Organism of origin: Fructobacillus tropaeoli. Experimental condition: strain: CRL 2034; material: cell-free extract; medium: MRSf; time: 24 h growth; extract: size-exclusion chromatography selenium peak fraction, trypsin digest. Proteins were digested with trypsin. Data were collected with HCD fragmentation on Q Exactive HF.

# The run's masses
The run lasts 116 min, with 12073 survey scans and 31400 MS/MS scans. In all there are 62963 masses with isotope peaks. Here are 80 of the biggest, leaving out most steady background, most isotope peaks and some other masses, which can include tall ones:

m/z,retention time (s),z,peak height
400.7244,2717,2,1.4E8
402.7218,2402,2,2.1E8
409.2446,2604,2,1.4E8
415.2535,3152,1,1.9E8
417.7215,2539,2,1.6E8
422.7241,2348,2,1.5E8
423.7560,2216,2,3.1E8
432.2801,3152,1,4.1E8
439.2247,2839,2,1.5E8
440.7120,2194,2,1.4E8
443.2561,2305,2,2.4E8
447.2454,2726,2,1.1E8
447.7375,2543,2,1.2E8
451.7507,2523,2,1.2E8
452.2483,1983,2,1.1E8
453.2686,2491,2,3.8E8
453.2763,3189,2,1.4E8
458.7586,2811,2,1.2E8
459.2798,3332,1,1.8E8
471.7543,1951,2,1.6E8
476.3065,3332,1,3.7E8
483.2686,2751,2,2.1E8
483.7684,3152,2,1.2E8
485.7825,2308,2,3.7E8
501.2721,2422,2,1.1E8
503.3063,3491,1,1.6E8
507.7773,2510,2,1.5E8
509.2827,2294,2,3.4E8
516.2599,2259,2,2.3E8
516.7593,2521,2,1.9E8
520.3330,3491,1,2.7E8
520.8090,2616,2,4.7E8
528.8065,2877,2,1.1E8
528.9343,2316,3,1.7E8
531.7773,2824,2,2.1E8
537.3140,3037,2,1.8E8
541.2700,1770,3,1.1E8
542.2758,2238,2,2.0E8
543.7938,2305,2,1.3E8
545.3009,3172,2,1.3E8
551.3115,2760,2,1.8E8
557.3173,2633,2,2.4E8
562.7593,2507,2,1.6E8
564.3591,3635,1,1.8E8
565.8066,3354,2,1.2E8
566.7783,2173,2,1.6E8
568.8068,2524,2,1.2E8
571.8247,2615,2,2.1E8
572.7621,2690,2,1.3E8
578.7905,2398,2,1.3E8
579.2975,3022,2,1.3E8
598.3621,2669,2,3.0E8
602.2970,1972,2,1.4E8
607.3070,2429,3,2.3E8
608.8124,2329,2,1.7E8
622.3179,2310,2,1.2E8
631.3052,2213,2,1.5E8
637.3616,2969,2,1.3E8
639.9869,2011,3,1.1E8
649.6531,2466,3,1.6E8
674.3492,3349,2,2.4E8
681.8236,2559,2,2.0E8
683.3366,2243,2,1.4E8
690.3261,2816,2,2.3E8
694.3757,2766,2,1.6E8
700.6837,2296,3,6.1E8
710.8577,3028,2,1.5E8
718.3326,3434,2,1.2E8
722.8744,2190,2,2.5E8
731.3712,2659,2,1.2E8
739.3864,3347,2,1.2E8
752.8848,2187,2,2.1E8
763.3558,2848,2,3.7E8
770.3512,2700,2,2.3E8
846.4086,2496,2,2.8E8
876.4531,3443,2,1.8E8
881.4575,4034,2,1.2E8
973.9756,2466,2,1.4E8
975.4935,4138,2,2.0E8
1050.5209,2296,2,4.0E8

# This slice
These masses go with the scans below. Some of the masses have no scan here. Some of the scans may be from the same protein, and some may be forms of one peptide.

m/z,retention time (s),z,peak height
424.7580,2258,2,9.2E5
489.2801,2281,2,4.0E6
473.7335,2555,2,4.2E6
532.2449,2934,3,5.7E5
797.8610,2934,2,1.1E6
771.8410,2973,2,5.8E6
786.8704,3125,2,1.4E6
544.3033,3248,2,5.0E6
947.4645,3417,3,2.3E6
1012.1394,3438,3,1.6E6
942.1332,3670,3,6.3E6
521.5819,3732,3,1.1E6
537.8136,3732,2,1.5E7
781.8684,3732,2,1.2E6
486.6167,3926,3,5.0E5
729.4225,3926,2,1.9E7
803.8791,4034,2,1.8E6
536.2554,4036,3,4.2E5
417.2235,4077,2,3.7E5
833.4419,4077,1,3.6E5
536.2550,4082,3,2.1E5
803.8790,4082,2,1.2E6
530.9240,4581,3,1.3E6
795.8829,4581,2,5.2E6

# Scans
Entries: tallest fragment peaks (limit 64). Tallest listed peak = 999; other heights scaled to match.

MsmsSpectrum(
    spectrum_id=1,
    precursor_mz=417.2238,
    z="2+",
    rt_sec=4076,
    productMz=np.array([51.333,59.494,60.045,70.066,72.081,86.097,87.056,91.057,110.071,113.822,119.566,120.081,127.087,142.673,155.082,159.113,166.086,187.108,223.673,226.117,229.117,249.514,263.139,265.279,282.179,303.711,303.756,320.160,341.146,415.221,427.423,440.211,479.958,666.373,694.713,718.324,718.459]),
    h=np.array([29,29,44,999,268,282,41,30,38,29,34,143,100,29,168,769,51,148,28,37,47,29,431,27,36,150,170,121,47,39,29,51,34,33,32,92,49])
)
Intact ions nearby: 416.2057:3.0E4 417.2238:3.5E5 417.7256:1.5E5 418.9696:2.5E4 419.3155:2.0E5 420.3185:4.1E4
Annotated peaks: 60.045 -> a1, 70.066 -> Imm-P, 72.081 -> Imm-V, 86.097 -> Imm-L/I, 120.081 -> Imm-F, 127.087 -> GP-28 internal, 155.082 -> GP internal, 159.113 -> a2, 166.086 -> y1, 187.108 -> b2, 229.117 -> ID internal, 263.139 -> y2, 282.179 -> b3-18, 320.160 -> y3, 415.221 -> b4
Candidate sequences:
* SVIDVGPF | 0.98

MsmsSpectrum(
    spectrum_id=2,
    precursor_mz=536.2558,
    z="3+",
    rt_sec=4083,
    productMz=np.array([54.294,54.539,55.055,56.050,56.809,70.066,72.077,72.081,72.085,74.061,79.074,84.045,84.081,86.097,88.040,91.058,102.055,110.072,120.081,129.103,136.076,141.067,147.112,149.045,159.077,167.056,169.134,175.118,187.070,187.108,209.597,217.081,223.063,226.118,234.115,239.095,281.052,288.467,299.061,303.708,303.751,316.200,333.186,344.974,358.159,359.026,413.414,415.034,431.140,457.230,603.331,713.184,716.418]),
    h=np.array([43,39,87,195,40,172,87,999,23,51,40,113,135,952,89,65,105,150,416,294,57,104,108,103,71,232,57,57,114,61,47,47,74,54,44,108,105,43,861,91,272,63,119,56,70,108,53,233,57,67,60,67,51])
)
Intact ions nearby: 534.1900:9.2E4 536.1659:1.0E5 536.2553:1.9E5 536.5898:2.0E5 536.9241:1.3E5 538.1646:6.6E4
Annotated peaks: 72.081 -> Imm-V, 74.061 -> y1^2, 84.045 -> Imm-E-18, 84.081 -> Imm-K-17, 86.097 -> Imm-L/I, 88.040 -> Imm-D, 102.055 -> Imm-E, 129.103 -> y1-18, 147.112 -> y1, 159.077 -> a2, 187.070 -> b2, 358.159 -> LED internal, 431.140 -> b4, 457.230 -> DVLE internal, 603.331 -> y5, 716.418 -> y6
Candidate sequences:
* ADEDVM[Oxidation]DVLEDVIK | 0.90

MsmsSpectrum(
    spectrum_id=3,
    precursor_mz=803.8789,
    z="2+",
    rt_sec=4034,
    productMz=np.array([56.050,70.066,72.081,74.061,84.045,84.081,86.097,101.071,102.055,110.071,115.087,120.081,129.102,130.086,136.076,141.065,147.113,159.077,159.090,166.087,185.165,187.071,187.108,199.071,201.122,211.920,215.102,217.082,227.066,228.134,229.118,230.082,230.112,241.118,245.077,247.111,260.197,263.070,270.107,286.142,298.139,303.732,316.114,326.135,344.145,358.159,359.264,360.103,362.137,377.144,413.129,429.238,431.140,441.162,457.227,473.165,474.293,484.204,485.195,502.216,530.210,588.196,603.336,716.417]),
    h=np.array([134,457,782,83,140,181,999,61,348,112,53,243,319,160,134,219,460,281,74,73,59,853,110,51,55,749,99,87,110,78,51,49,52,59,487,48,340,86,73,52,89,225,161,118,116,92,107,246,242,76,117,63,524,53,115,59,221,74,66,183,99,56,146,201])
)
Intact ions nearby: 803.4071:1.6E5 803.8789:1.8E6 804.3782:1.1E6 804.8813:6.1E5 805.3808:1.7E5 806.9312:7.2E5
Same neutral mass as scan 2, at another charge. Shared peaks include that scan's b2, b4, y1, y5 and y6.
Annotated peaks: 72.081 -> Imm-V, 84.045 -> Imm-E-18, 84.081 -> Imm-K-17, 86.097 -> Imm-L/I, 102.055 -> Imm-E, 129.102 -> y1-18, 130.086 -> y1-17, 147.113 -> y1, 159.077 -> a2, 187.071 -> b2, 187.108 -> DV-28 internal, 215.102 -> DV internal, 217.082 -> DE-28 internal, 227.066 -> DE-18 internal, 245.077 -> DE internal, 247.111 -> VM[Oxidation] internal, 260.197 -> y2, 263.070 -> M[Oxidation]D internal, 316.114 -> b3, 326.135 -> EDV-18 internal, 344.145 -> EDV internal, 358.159 -> LED internal, 359.264 -> y3, 360.103 -> DED internal, 362.137 -> DVM[Oxidation] internal, 413.129 -> b4-18, 431.140 -> b4, 457.227 -> DVLE internal, 474.293 -> y4, 502.216 -> a5, 530.210 -> b5, 603.336 -> y5, 716.417 -> y6
Candidate sequences:
* ADEDVM[Oxidation]DVLEDVIK | 0.99

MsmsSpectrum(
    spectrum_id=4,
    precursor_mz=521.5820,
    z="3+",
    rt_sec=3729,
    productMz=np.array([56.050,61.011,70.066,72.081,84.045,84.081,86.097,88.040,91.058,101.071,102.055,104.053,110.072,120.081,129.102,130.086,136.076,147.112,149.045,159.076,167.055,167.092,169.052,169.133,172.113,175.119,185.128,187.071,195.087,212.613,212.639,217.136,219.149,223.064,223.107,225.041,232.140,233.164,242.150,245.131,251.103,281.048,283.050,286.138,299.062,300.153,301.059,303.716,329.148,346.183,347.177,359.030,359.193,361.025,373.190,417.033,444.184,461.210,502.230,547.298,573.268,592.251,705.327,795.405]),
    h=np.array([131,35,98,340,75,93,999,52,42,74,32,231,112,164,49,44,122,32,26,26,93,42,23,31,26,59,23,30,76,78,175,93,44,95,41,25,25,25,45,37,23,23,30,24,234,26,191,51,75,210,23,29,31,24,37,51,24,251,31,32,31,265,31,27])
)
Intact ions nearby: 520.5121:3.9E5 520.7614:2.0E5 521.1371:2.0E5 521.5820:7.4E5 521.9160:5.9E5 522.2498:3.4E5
Annotated peaks: 72.081 -> Imm-V, 84.045 -> Imm-E-18, 86.097 -> Imm-L/I, 88.040 -> Imm-D, 101.071 -> Imm-Q, 102.055 -> Imm-E, 104.053 -> Imm-M, 159.076 -> DA-28 internal, 175.119 -> y1, 185.128 -> AL internal, 187.071 -> DA internal, 217.136 -> a2, 232.140 -> y2, 242.150 -> LQ internal, 245.131 -> b2, 286.138 -> AVD internal, 300.153 -> EAV internal, 346.183 -> y3, 373.190 -> b3, 444.184 -> y4-17, 461.210 -> y4, 502.230 -> b4, 573.268 -> b5, 592.251 -> y5, 705.327 -> y6
Candidate sequences:
* MLQEAVDALMDNGR | 0.99

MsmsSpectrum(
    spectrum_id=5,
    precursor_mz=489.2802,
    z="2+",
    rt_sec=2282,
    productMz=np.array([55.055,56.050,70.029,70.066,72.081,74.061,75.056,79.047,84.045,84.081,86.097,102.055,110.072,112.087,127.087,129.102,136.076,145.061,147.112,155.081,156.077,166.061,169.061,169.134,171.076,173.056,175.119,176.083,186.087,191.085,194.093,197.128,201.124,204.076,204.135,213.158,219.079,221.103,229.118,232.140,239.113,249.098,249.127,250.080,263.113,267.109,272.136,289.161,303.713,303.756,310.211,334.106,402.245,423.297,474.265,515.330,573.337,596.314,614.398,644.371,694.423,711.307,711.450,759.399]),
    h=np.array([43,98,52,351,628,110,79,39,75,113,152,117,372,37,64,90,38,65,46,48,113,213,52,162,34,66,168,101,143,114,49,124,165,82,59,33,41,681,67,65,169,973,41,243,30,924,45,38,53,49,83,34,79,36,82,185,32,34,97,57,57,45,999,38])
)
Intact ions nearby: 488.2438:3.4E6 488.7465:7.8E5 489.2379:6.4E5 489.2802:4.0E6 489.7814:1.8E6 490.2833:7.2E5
Annotated peaks: 70.066 -> Imm-P, 72.081 -> Imm-V, 84.045 -> Imm-E-18, 86.097 -> Imm-L/I, 102.055 -> a1, 110.072 -> Imm-H, 112.087 -> Imm-R-17, 169.134 -> PV-28 internal, 175.119 -> y1, 197.128 -> PV internal, 213.158 -> VL internal, 239.113 -> a2, 249.098 -> b2-18, 267.109 -> b2, 272.136 -> y2-17, 289.161 -> y2, 310.211 -> PVL internal, 402.245 -> y3, 423.297 -> PVLL internal, 515.330 -> y4, 614.398 -> y5, 694.423 -> y6-17, 711.450 -> y6
Candidate sequences:
* EHPVLLNR | 0.99
Further peaks fit a co-eluting peptide: M[Oxidation]ADAVIEGR, 2+, precursor 489.24. Ions: 219.079 -> b2, 232.140 -> y2, 334.106 -> b3, 474.265 -> y4, 573.337 -> y5, 644.371 -> y6, 759.399 -> y7

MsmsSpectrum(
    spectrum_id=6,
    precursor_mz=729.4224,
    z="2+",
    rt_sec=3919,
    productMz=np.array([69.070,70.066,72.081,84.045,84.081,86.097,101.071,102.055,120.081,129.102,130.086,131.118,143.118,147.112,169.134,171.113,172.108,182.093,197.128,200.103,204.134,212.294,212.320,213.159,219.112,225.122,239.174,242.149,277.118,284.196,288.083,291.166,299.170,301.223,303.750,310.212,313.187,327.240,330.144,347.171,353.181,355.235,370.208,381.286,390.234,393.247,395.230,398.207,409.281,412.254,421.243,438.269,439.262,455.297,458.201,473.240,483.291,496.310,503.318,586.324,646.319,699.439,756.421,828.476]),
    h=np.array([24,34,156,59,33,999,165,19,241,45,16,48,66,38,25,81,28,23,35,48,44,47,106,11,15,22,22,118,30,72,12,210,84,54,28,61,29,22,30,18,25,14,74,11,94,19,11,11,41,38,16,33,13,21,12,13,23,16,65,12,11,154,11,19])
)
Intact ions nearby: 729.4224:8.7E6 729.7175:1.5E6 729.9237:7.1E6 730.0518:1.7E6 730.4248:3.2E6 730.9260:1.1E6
Annotated peaks: 70.066 -> Imm-P, 72.081 -> Imm-V, 84.045 -> Imm-E-18, 84.081 -> Imm-K-17, 86.097 -> Imm-L/I, 101.071 -> Imm-Q, 102.055 -> Imm-E, 120.081 -> Imm-F, 129.102 -> y1-18, 130.086 -> y1-17, 143.118 -> a2, 147.112 -> y1, 169.134 -> PV-28 internal, 171.113 -> b2, 172.108 -> QA-28 internal, 197.128 -> PV internal, 200.103 -> QA internal, 204.134 -> y2, 213.159 -> VL internal, 219.112 -> AF internal, 242.149 -> IQ internal, 277.118 -> FE internal, 284.196 -> b3, 291.166 -> y3, 299.170 -> GIQ internal, 310.212 -> PVL internal, 313.187 -> IQA internal, 347.171 -> QAF internal, 370.208 -> GIQA internal, 390.234 -> y4, 395.230 -> b4-17, 409.281 -> PVLV internal, 412.254 -> b4, 455.297 -> a5, 473.240 -> FEPV internal, 483.291 -> b5, 496.310 -> PVLVS internal, 503.318 -> y5, 699.439 -> y7, 828.476 -> y8
Candidate sequences:
* LGIQAFEPVLVSGK | 0.99

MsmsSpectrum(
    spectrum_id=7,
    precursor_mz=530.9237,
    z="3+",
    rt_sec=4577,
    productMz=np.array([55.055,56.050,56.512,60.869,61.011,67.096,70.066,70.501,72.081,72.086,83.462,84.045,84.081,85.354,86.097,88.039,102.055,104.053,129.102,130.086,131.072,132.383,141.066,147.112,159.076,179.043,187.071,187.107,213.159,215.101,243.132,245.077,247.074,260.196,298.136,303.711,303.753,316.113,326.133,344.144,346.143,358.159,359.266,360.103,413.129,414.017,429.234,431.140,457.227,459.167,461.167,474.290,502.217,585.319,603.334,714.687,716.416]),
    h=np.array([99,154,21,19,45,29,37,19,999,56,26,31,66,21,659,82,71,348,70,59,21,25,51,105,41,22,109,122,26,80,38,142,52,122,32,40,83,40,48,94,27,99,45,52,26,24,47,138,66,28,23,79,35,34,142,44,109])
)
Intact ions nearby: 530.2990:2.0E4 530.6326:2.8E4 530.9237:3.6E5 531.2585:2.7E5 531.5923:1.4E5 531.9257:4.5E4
Against scan 3, the neutral mass is about 15.99 Da lighter. The peaks in common include that scan's b3, b4, y1, y2, y3, y4, y5 and y6.
Annotated peaks: 72.081 -> Imm-V, 84.045 -> Imm-E-18, 84.081 -> Imm-K-17, 86.097 -> Imm-L/I, 88.039 -> Imm-D, 102.055 -> Imm-E, 104.053 -> Imm-M, 129.102 -> y1-18, 130.086 -> y1-17, 147.112 -> y1, 159.076 -> a2, 187.071 -> b2, 187.107 -> DV-28 internal, 213.159 -> VL internal, 215.101 -> DV internal, 243.132 -> LE internal, 245.077 -> DE internal, 247.074 -> MD internal, 260.196 -> y2, 316.113 -> b3, 326.133 -> EDV-18 internal, 344.144 -> EDV internal, 346.143 -> DVM internal, 358.159 -> LED internal, 359.266 -> y3, 360.103 -> DED internal, 413.129 -> b4-18, 431.140 -> b4, 457.227 -> DVLE internal, 461.167 -> DVMD internal, 474.290 -> y4, 585.319 -> y5-18, 603.334 -> y5, 716.416 -> y6
Candidate sequences:
* ADEDVMDVLEDVIK | 0.99

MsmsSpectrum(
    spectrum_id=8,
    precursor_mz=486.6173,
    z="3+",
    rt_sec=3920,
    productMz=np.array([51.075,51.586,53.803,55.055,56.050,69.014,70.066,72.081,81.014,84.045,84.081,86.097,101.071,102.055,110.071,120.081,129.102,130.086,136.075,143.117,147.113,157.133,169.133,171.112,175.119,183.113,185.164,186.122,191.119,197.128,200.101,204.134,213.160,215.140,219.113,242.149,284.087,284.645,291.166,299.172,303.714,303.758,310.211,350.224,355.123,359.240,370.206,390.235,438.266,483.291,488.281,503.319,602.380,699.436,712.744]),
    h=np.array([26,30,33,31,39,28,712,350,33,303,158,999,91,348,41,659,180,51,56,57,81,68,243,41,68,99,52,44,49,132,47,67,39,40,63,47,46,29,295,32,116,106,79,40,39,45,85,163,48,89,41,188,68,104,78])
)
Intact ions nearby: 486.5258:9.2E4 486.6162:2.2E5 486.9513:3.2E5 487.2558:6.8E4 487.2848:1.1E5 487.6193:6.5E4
The same neutral mass as scan 6, at another charge and at about the same time. The peaks in common include that scan's b2, b5, y1, y2, y3, y4, y5 and y7.
Annotated peaks: 70.066 -> Imm-P, 72.081 -> Imm-V, 84.045 -> Imm-E-18, 84.081 -> Imm-K-17, 86.097 -> Imm-L/I, 101.071 -> Imm-Q, 102.055 -> Imm-E, 120.081 -> Imm-F, 129.102 -> y1-18, 130.086 -> y1-17, 143.117 -> a2, 147.113 -> y1, 169.133 -> PV-28 internal, 171.112 -> b2, 185.164 -> VL-28 internal, 186.122 -> y2-18, 191.119 -> AF-28 internal, 197.128 -> PV internal, 200.101 -> QA internal, 204.134 -> y2, 213.160 -> VL internal, 219.113 -> AF internal, 242.149 -> IQ internal, 291.166 -> y3, 299.172 -> GIQ internal, 310.211 -> PVL internal, 350.224 -> y7^2, 370.206 -> GIQA internal, 390.235 -> y4, 483.291 -> b5, 488.281 -> y9^2, 503.319 -> y5, 602.380 -> y6, 699.436 -> y7
Candidate sequences:
* LGIQAFEPVLVSGK | 0.99

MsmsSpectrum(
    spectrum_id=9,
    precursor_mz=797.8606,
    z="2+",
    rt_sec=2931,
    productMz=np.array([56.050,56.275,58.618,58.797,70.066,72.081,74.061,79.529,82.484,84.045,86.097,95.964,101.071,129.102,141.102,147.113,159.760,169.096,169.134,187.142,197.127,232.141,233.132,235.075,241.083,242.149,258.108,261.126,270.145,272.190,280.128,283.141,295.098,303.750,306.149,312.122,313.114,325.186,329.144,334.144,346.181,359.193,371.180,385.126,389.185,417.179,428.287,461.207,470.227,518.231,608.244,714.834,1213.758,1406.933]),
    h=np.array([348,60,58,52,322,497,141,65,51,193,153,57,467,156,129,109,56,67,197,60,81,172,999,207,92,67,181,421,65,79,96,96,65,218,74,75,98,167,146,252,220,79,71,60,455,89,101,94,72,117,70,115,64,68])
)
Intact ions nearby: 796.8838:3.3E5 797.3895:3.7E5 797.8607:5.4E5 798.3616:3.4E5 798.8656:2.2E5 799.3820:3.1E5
Against scan 4, this peptide measures about 31.98 Da heavier. Shared peaks include scan 4's y2, y3 and y4.
Annotated peaks: 72.081 -> Imm-V, 84.045 -> Imm-E-18, 86.097 -> Imm-L/I, 101.071 -> Imm-Q, 197.127 -> b2-64, 232.141 -> y2, 233.132 -> a2, 261.126 -> b2, 325.186 -> b3-64, 329.144 -> QEA internal, 346.181 -> y3, 371.180 -> b3-18, 389.185 -> b3, 461.207 -> y4, 518.231 -> b4, 608.244 -> y5
Candidate sequences:
* M[Oxidation]LQEAVDALM[Oxidation]DNGR | 0.99

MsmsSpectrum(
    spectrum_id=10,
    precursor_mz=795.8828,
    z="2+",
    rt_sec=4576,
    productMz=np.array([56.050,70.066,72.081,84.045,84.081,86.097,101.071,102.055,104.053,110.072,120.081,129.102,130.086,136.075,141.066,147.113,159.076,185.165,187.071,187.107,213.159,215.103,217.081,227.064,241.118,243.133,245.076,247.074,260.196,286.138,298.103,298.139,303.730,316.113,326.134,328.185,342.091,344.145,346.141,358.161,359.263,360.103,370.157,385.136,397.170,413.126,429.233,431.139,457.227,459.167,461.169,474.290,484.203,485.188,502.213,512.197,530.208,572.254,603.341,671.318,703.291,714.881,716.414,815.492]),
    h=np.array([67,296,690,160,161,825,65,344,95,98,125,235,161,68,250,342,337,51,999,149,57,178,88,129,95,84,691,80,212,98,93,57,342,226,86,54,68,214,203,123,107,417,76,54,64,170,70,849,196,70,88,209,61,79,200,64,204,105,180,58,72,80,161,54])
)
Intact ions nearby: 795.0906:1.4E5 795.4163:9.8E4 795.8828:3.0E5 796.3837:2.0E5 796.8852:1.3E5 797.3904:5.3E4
Same neutral mass as scan 7, in a different charge state and at about the same time. Recurring here: that scan's b3, b4, y1, y2, y3, y4, y5 and y6.
Annotated peaks: 72.081 -> Imm-V, 84.045 -> Imm-E-18, 84.081 -> Imm-K-17, 86.097 -> Imm-L/I, 102.055 -> Imm-E, 104.053 -> Imm-M, 129.102 -> y1-18, 130.086 -> y1-17, 147.113 -> y1, 159.076 -> a2, 185.165 -> VL-28 internal, 187.071 -> b2, 187.107 -> DV-28 internal, 213.159 -> VL internal, 215.103 -> DV internal, 217.081 -> DE-28 internal, 227.064 -> DE-18 internal, 243.133 -> LE internal, 245.076 -> DE internal, 247.074 -> MD internal, 260.196 -> y2, 298.103 -> b3-18, 316.113 -> b3, 326.134 -> EDV-18 internal, 328.185 -> DVL internal, 342.091 -> DED-18 internal, 344.145 -> EDV internal, 346.141 -> DVM internal, 358.161 -> LED internal, 359.263 -> y3, 360.103 -> DED internal, 413.126 -> b4-18, 431.139 -> b4, 457.227 -> DVLE internal, 461.169 -> DVMD internal, 474.290 -> y4, 502.213 -> a5, 512.197 -> b5-18, 530.208 -> b5, 603.341 -> y5, 716.414 -> y6, 815.492 -> y7
Candidate sequences:
* ADEDVMDVLEDVIK | 0.99

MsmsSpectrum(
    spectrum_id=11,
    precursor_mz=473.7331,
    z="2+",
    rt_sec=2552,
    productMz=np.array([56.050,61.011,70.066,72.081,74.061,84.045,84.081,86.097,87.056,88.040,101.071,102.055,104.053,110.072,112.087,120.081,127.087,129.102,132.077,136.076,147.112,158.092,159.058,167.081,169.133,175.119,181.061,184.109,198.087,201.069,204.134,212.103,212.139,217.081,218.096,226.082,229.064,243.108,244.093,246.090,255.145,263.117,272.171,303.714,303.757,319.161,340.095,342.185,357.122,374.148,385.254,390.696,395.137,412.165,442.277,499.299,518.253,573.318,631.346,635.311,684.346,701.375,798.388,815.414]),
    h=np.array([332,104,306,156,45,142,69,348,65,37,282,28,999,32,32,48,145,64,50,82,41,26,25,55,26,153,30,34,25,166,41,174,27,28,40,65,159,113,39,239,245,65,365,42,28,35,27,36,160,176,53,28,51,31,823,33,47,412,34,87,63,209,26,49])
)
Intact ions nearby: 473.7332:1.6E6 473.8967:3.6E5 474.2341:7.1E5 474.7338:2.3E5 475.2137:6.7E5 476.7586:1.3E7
Annotated peaks: 70.066 -> Imm-P, 84.045 -> Imm-Q-17, 86.097 -> Imm-L/I, 87.056 -> Imm-N, 101.071 -> Imm-Q, 104.053 -> Imm-M, 112.087 -> Imm-R-17, 158.092 -> y1-17, 175.119 -> y1, 218.096 -> a2, 229.064 -> b2-17, 243.108 -> NQ internal, 246.090 -> b2, 255.145 -> y2-17, 272.171 -> y2, 357.122 -> b3-17, 374.148 -> b3, 385.254 -> y3, 442.277 -> y4, 573.318 -> y5, 684.346 -> y6-17, 701.375 -> y6, 798.388 -> y7-17, 815.414 -> y7
Candidate sequences:
* MNQMGLPR | 0.99

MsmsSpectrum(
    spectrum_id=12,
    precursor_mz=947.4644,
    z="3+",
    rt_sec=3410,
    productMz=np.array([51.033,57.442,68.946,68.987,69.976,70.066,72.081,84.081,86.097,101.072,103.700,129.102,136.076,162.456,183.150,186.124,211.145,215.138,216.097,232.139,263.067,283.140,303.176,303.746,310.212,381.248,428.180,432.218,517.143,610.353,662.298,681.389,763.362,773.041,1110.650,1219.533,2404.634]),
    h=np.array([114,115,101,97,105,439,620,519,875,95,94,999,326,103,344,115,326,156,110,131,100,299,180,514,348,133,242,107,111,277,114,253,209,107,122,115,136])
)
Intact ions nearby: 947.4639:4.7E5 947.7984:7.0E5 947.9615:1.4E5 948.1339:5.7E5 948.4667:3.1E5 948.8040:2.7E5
Annotated peaks: 70.066 -> Imm-P, 72.081 -> Imm-V, 84.081 -> Imm-K-17, 86.097 -> Imm-L/I, 101.072 -> Imm-Q, 136.076 -> Imm-Y, 183.150 -> PI-28 internal, 186.124 -> GK internal, 211.145 -> PI internal, 215.138 -> LT internal, 216.097 -> SQ internal, 232.139 -> y2, 263.067 -> DM[Oxidation] internal, 283.140 -> b3-18, 303.176 -> y3, 310.212 -> PIV internal, 381.248 -> PIVA internal, 432.218 -> y4, 610.353 -> b6, 681.389 -> b7
Candidate sequences:
* DGKPIVAPSQDM[Oxidation]VIGNYYLTTEEAGR | 0.90

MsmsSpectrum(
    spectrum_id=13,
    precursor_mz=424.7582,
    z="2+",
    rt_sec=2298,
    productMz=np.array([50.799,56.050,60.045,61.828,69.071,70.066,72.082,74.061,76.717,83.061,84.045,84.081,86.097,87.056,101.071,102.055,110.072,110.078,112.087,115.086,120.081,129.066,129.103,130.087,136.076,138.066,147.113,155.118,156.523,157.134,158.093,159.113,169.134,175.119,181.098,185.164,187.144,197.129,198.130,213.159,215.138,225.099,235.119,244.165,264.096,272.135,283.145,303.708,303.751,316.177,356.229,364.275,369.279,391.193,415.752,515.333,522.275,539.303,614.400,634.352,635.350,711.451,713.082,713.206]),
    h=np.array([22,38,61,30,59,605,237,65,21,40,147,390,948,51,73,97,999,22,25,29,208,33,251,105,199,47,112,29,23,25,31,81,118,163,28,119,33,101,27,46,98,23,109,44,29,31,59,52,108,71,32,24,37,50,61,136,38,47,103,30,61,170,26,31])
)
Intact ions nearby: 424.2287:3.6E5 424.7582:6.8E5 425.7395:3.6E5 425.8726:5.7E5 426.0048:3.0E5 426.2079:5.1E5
Against scan 5, the neutral mass is about 129.04 Da lighter. Shared peaks include that scan's y1, y4, y5 and y6.
Annotated peaks: 70.066 -> Imm-P, 72.082 -> Imm-V, 86.097 -> Imm-L/I, 87.056 -> Imm-N, 110.072 -> Imm-H, 112.087 -> Imm-R-17, 158.093 -> y1-17, 169.134 -> PV-28 internal, 175.119 -> y1, 185.164 -> VL-28 internal, 197.129 -> PV internal, 198.130 -> PV internal iso1, 213.159 -> VL internal, 215.138 -> b4-18^2, 235.119 -> b2, 272.135 -> y2-17, 316.177 -> b3-18, 356.229 -> y6^2, 415.752 -> precursor-18^2, 515.333 -> y4, 614.400 -> y5, 711.451 -> y6
Candidate sequences:
* HPVLLNR | 0.90

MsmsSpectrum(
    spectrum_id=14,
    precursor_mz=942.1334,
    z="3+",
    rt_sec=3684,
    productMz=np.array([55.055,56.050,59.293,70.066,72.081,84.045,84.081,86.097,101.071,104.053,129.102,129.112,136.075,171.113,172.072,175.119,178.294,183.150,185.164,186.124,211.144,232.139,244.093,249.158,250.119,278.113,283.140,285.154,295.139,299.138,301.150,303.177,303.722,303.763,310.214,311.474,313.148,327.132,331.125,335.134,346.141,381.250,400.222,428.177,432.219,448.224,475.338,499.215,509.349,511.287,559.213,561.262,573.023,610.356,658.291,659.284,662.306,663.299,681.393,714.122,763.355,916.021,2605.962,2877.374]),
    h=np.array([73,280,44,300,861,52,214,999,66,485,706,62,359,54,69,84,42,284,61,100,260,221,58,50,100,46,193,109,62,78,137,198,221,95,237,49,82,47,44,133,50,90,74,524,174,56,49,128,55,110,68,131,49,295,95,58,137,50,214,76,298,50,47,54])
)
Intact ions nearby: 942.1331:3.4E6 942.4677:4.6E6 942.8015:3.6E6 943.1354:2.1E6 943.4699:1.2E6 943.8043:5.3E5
Compared with scan 12, this peptide measures about 15.99 Da lighter. Shared peaks include scan 12's b6, b7, y2, y3 and y4.
Annotated peaks: 70.066 -> Imm-P, 72.081 -> Imm-V, 84.045 -> Imm-E-18, 84.081 -> Imm-K-17, 86.097 -> Imm-L/I, 101.071 -> Imm-Q, 104.053 -> Imm-M, 129.112 -> Imm-R, 136.075 -> Imm-Y, 171.113 -> VA internal, 172.072 -> GN internal, 175.119 -> y1, 183.150 -> PI-28 internal, 186.124 -> GK internal, 211.144 -> PI internal, 232.139 -> y2, 244.093 -> QD internal, 250.119 -> NY-28 internal, 278.113 -> NY internal, 283.140 -> b3-18, 285.154 -> IGN internal, 295.139 -> PSQ-18 internal, 299.138 -> YY-28 internal, 301.150 -> b3, 303.177 -> y3, 310.214 -> PIV internal, 313.148 -> PSQ internal, 327.132 -> YY internal, 331.125 -> SQD internal, 335.134 -> GNY internal, 346.141 -> DMV internal, 381.250 -> PIVA internal, 428.177 -> PSQD internal, 432.219 -> y4, 511.287 -> b5, 561.262 -> y5, 610.356 -> b6, 662.306 -> y6, 681.393 -> b7, 763.355 -> y7
Candidate sequences:
* DGKPIVAPSQDMVIGNYYLTTEEAGR | 0.90

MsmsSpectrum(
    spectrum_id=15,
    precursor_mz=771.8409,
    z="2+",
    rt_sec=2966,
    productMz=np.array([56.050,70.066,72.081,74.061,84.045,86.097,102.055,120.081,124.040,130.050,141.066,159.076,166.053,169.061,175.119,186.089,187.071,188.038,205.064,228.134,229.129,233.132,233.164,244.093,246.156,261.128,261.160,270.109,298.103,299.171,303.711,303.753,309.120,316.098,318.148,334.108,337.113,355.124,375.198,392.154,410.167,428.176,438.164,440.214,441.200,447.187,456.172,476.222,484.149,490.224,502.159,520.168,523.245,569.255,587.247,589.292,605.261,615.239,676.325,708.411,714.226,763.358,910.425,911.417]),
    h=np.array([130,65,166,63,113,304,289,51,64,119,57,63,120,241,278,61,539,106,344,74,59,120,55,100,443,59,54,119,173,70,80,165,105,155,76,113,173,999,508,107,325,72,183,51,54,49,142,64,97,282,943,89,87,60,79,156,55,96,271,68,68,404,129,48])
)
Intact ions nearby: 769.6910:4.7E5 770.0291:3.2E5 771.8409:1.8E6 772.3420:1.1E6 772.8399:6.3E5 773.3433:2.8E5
Annotated peaks: 72.081 -> Imm-V, 84.045 -> Imm-E-18, 86.097 -> Imm-L/I, 102.055 -> a1, 120.081 -> Imm-F, 159.076 -> a2, 169.061 -> b2-18, 175.119 -> y1, 187.071 -> b2, 205.064 -> GM[Oxidation] internal, 229.129 -> y2-17, 233.132 -> M[Oxidation]I-28 internal, 233.164 -> IF-28 internal, 244.093 -> GEG internal, 246.156 -> y2, 261.128 -> M[Oxidation]I internal, 261.160 -> IF internal, 298.103 -> b3-18, 316.098 -> EGM[Oxidation]-18 internal, 318.148 -> GM[Oxidation]I internal, 334.108 -> EGM[Oxidation] internal, 355.124 -> b4-18, 375.198 -> y3, 447.187 -> EGM[Oxidation]I internal, 456.172 -> b5-64, 490.224 -> y4, 502.159 -> b5-18, 520.168 -> b5, 569.255 -> b6-64, 589.292 -> y5, 615.239 -> b6-18, 676.325 -> y6, 763.358 -> y7, 910.425 -> y8
Candidate sequences:
* EGEGM[Oxidation]IFSSVDEAR | 0.99

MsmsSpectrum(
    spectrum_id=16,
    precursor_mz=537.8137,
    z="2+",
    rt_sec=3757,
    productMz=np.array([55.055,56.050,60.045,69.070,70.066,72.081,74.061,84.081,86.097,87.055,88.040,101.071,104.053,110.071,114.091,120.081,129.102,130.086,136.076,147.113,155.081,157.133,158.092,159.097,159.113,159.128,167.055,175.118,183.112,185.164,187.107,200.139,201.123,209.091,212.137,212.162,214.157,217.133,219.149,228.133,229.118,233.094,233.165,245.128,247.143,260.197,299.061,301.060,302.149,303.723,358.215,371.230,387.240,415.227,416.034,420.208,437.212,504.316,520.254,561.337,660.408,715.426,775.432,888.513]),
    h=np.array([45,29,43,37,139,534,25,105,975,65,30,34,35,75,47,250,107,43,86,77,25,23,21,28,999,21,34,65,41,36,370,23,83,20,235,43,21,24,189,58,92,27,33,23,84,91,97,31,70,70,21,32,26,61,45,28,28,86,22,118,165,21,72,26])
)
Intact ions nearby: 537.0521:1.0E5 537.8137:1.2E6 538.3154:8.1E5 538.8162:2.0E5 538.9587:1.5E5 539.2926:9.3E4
Against scan 1, the neutral mass is about 241.18 Da heavier. Recurring here: scan 1's b2 and b4. Shifted by that mass: scan 1's y2 to 504.316 (y4 here), y3 to 561.337 (y5 here).
Annotated peaks: 60.045 -> a1, 70.066 -> Imm-P, 72.081 -> Imm-V, 84.081 -> Imm-K-17, 86.097 -> Imm-L/I, 88.040 -> Imm-D, 120.081 -> Imm-F, 129.102 -> y1-18, 130.086 -> y1-17, 147.113 -> y1, 155.081 -> GP internal, 159.113 -> a2, 187.107 -> b2, 201.123 -> ID-28 internal, 217.133 -> PF-28 internal, 229.118 -> ID internal, 245.128 -> PF internal, 260.197 -> y2, 302.149 -> GPF internal, 358.215 -> PFL internal, 415.227 -> b4, 504.316 -> y4, 561.337 -> y5, 660.408 -> y6, 775.432 -> y7, 888.513 -> y8
Candidate sequences:
* SVIDVGPFLK | 0.99

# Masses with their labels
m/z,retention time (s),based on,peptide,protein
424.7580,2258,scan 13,HPVLLNR,rpoC
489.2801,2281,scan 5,EHPVLLNR,rpoC
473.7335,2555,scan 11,MNQMGLPR,rpoC
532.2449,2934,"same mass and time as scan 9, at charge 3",M[Oxidation]LQEAVDALM[Oxidation]DNGR,rpoC
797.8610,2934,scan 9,M[Oxidation]LQEAVDALM[Oxidation]DNGR,rpoC
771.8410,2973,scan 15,EGEGM[Oxidation]IFSSVDEAR,rpoC
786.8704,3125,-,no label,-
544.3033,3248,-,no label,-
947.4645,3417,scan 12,DGKPIVAPSQDM[Oxidation]VIGNYYLTTEEAGR,rpoC
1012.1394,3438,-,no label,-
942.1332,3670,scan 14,DGKPIVAPSQDMVIGNYYLTTEEAGR,rpoC
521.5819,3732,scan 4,MLQEAVDALMDNGR,rpoC
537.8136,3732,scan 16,SVIDVGPFLK,rpoC
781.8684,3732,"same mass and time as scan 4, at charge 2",MLQEAVDALMDNGR,rpoC
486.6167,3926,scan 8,LGIQAFEPVLVSGK,rpoC
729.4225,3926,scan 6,LGIQAFEPVLVSGK,rpoC
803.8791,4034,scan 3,ADEDVM[Oxidation]DVLEDVIK,rpoC
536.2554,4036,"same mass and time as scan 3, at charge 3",ADEDVM[Oxidation]DVLEDVIK,rpoC
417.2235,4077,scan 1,SVIDVGPF,rpoC
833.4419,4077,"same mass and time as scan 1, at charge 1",SVIDVGPF,rpoC
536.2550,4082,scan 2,ADEDVM[Oxidation]DVLEDVIK,rpoC
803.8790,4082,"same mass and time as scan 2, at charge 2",ADEDVM[Oxidation]DVLEDVIK,rpoC
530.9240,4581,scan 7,ADEDVMDVLEDVIK,rpoC
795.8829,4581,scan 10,ADEDVMDVLEDVIK,rpoC

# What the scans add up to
- Scans 1, 2, 3, 4, 5, 6, 7, 8, 9, 10, 11, 12, 13, 14, 15 and 16: 10 peptides of DNA-directed RNA polymerase subunit beta' (rpoC, A0A3F3H2A3). These scans cover residues 288-301, 343-360, 394-415, 422-435 and 485-524 of its 1217 residues.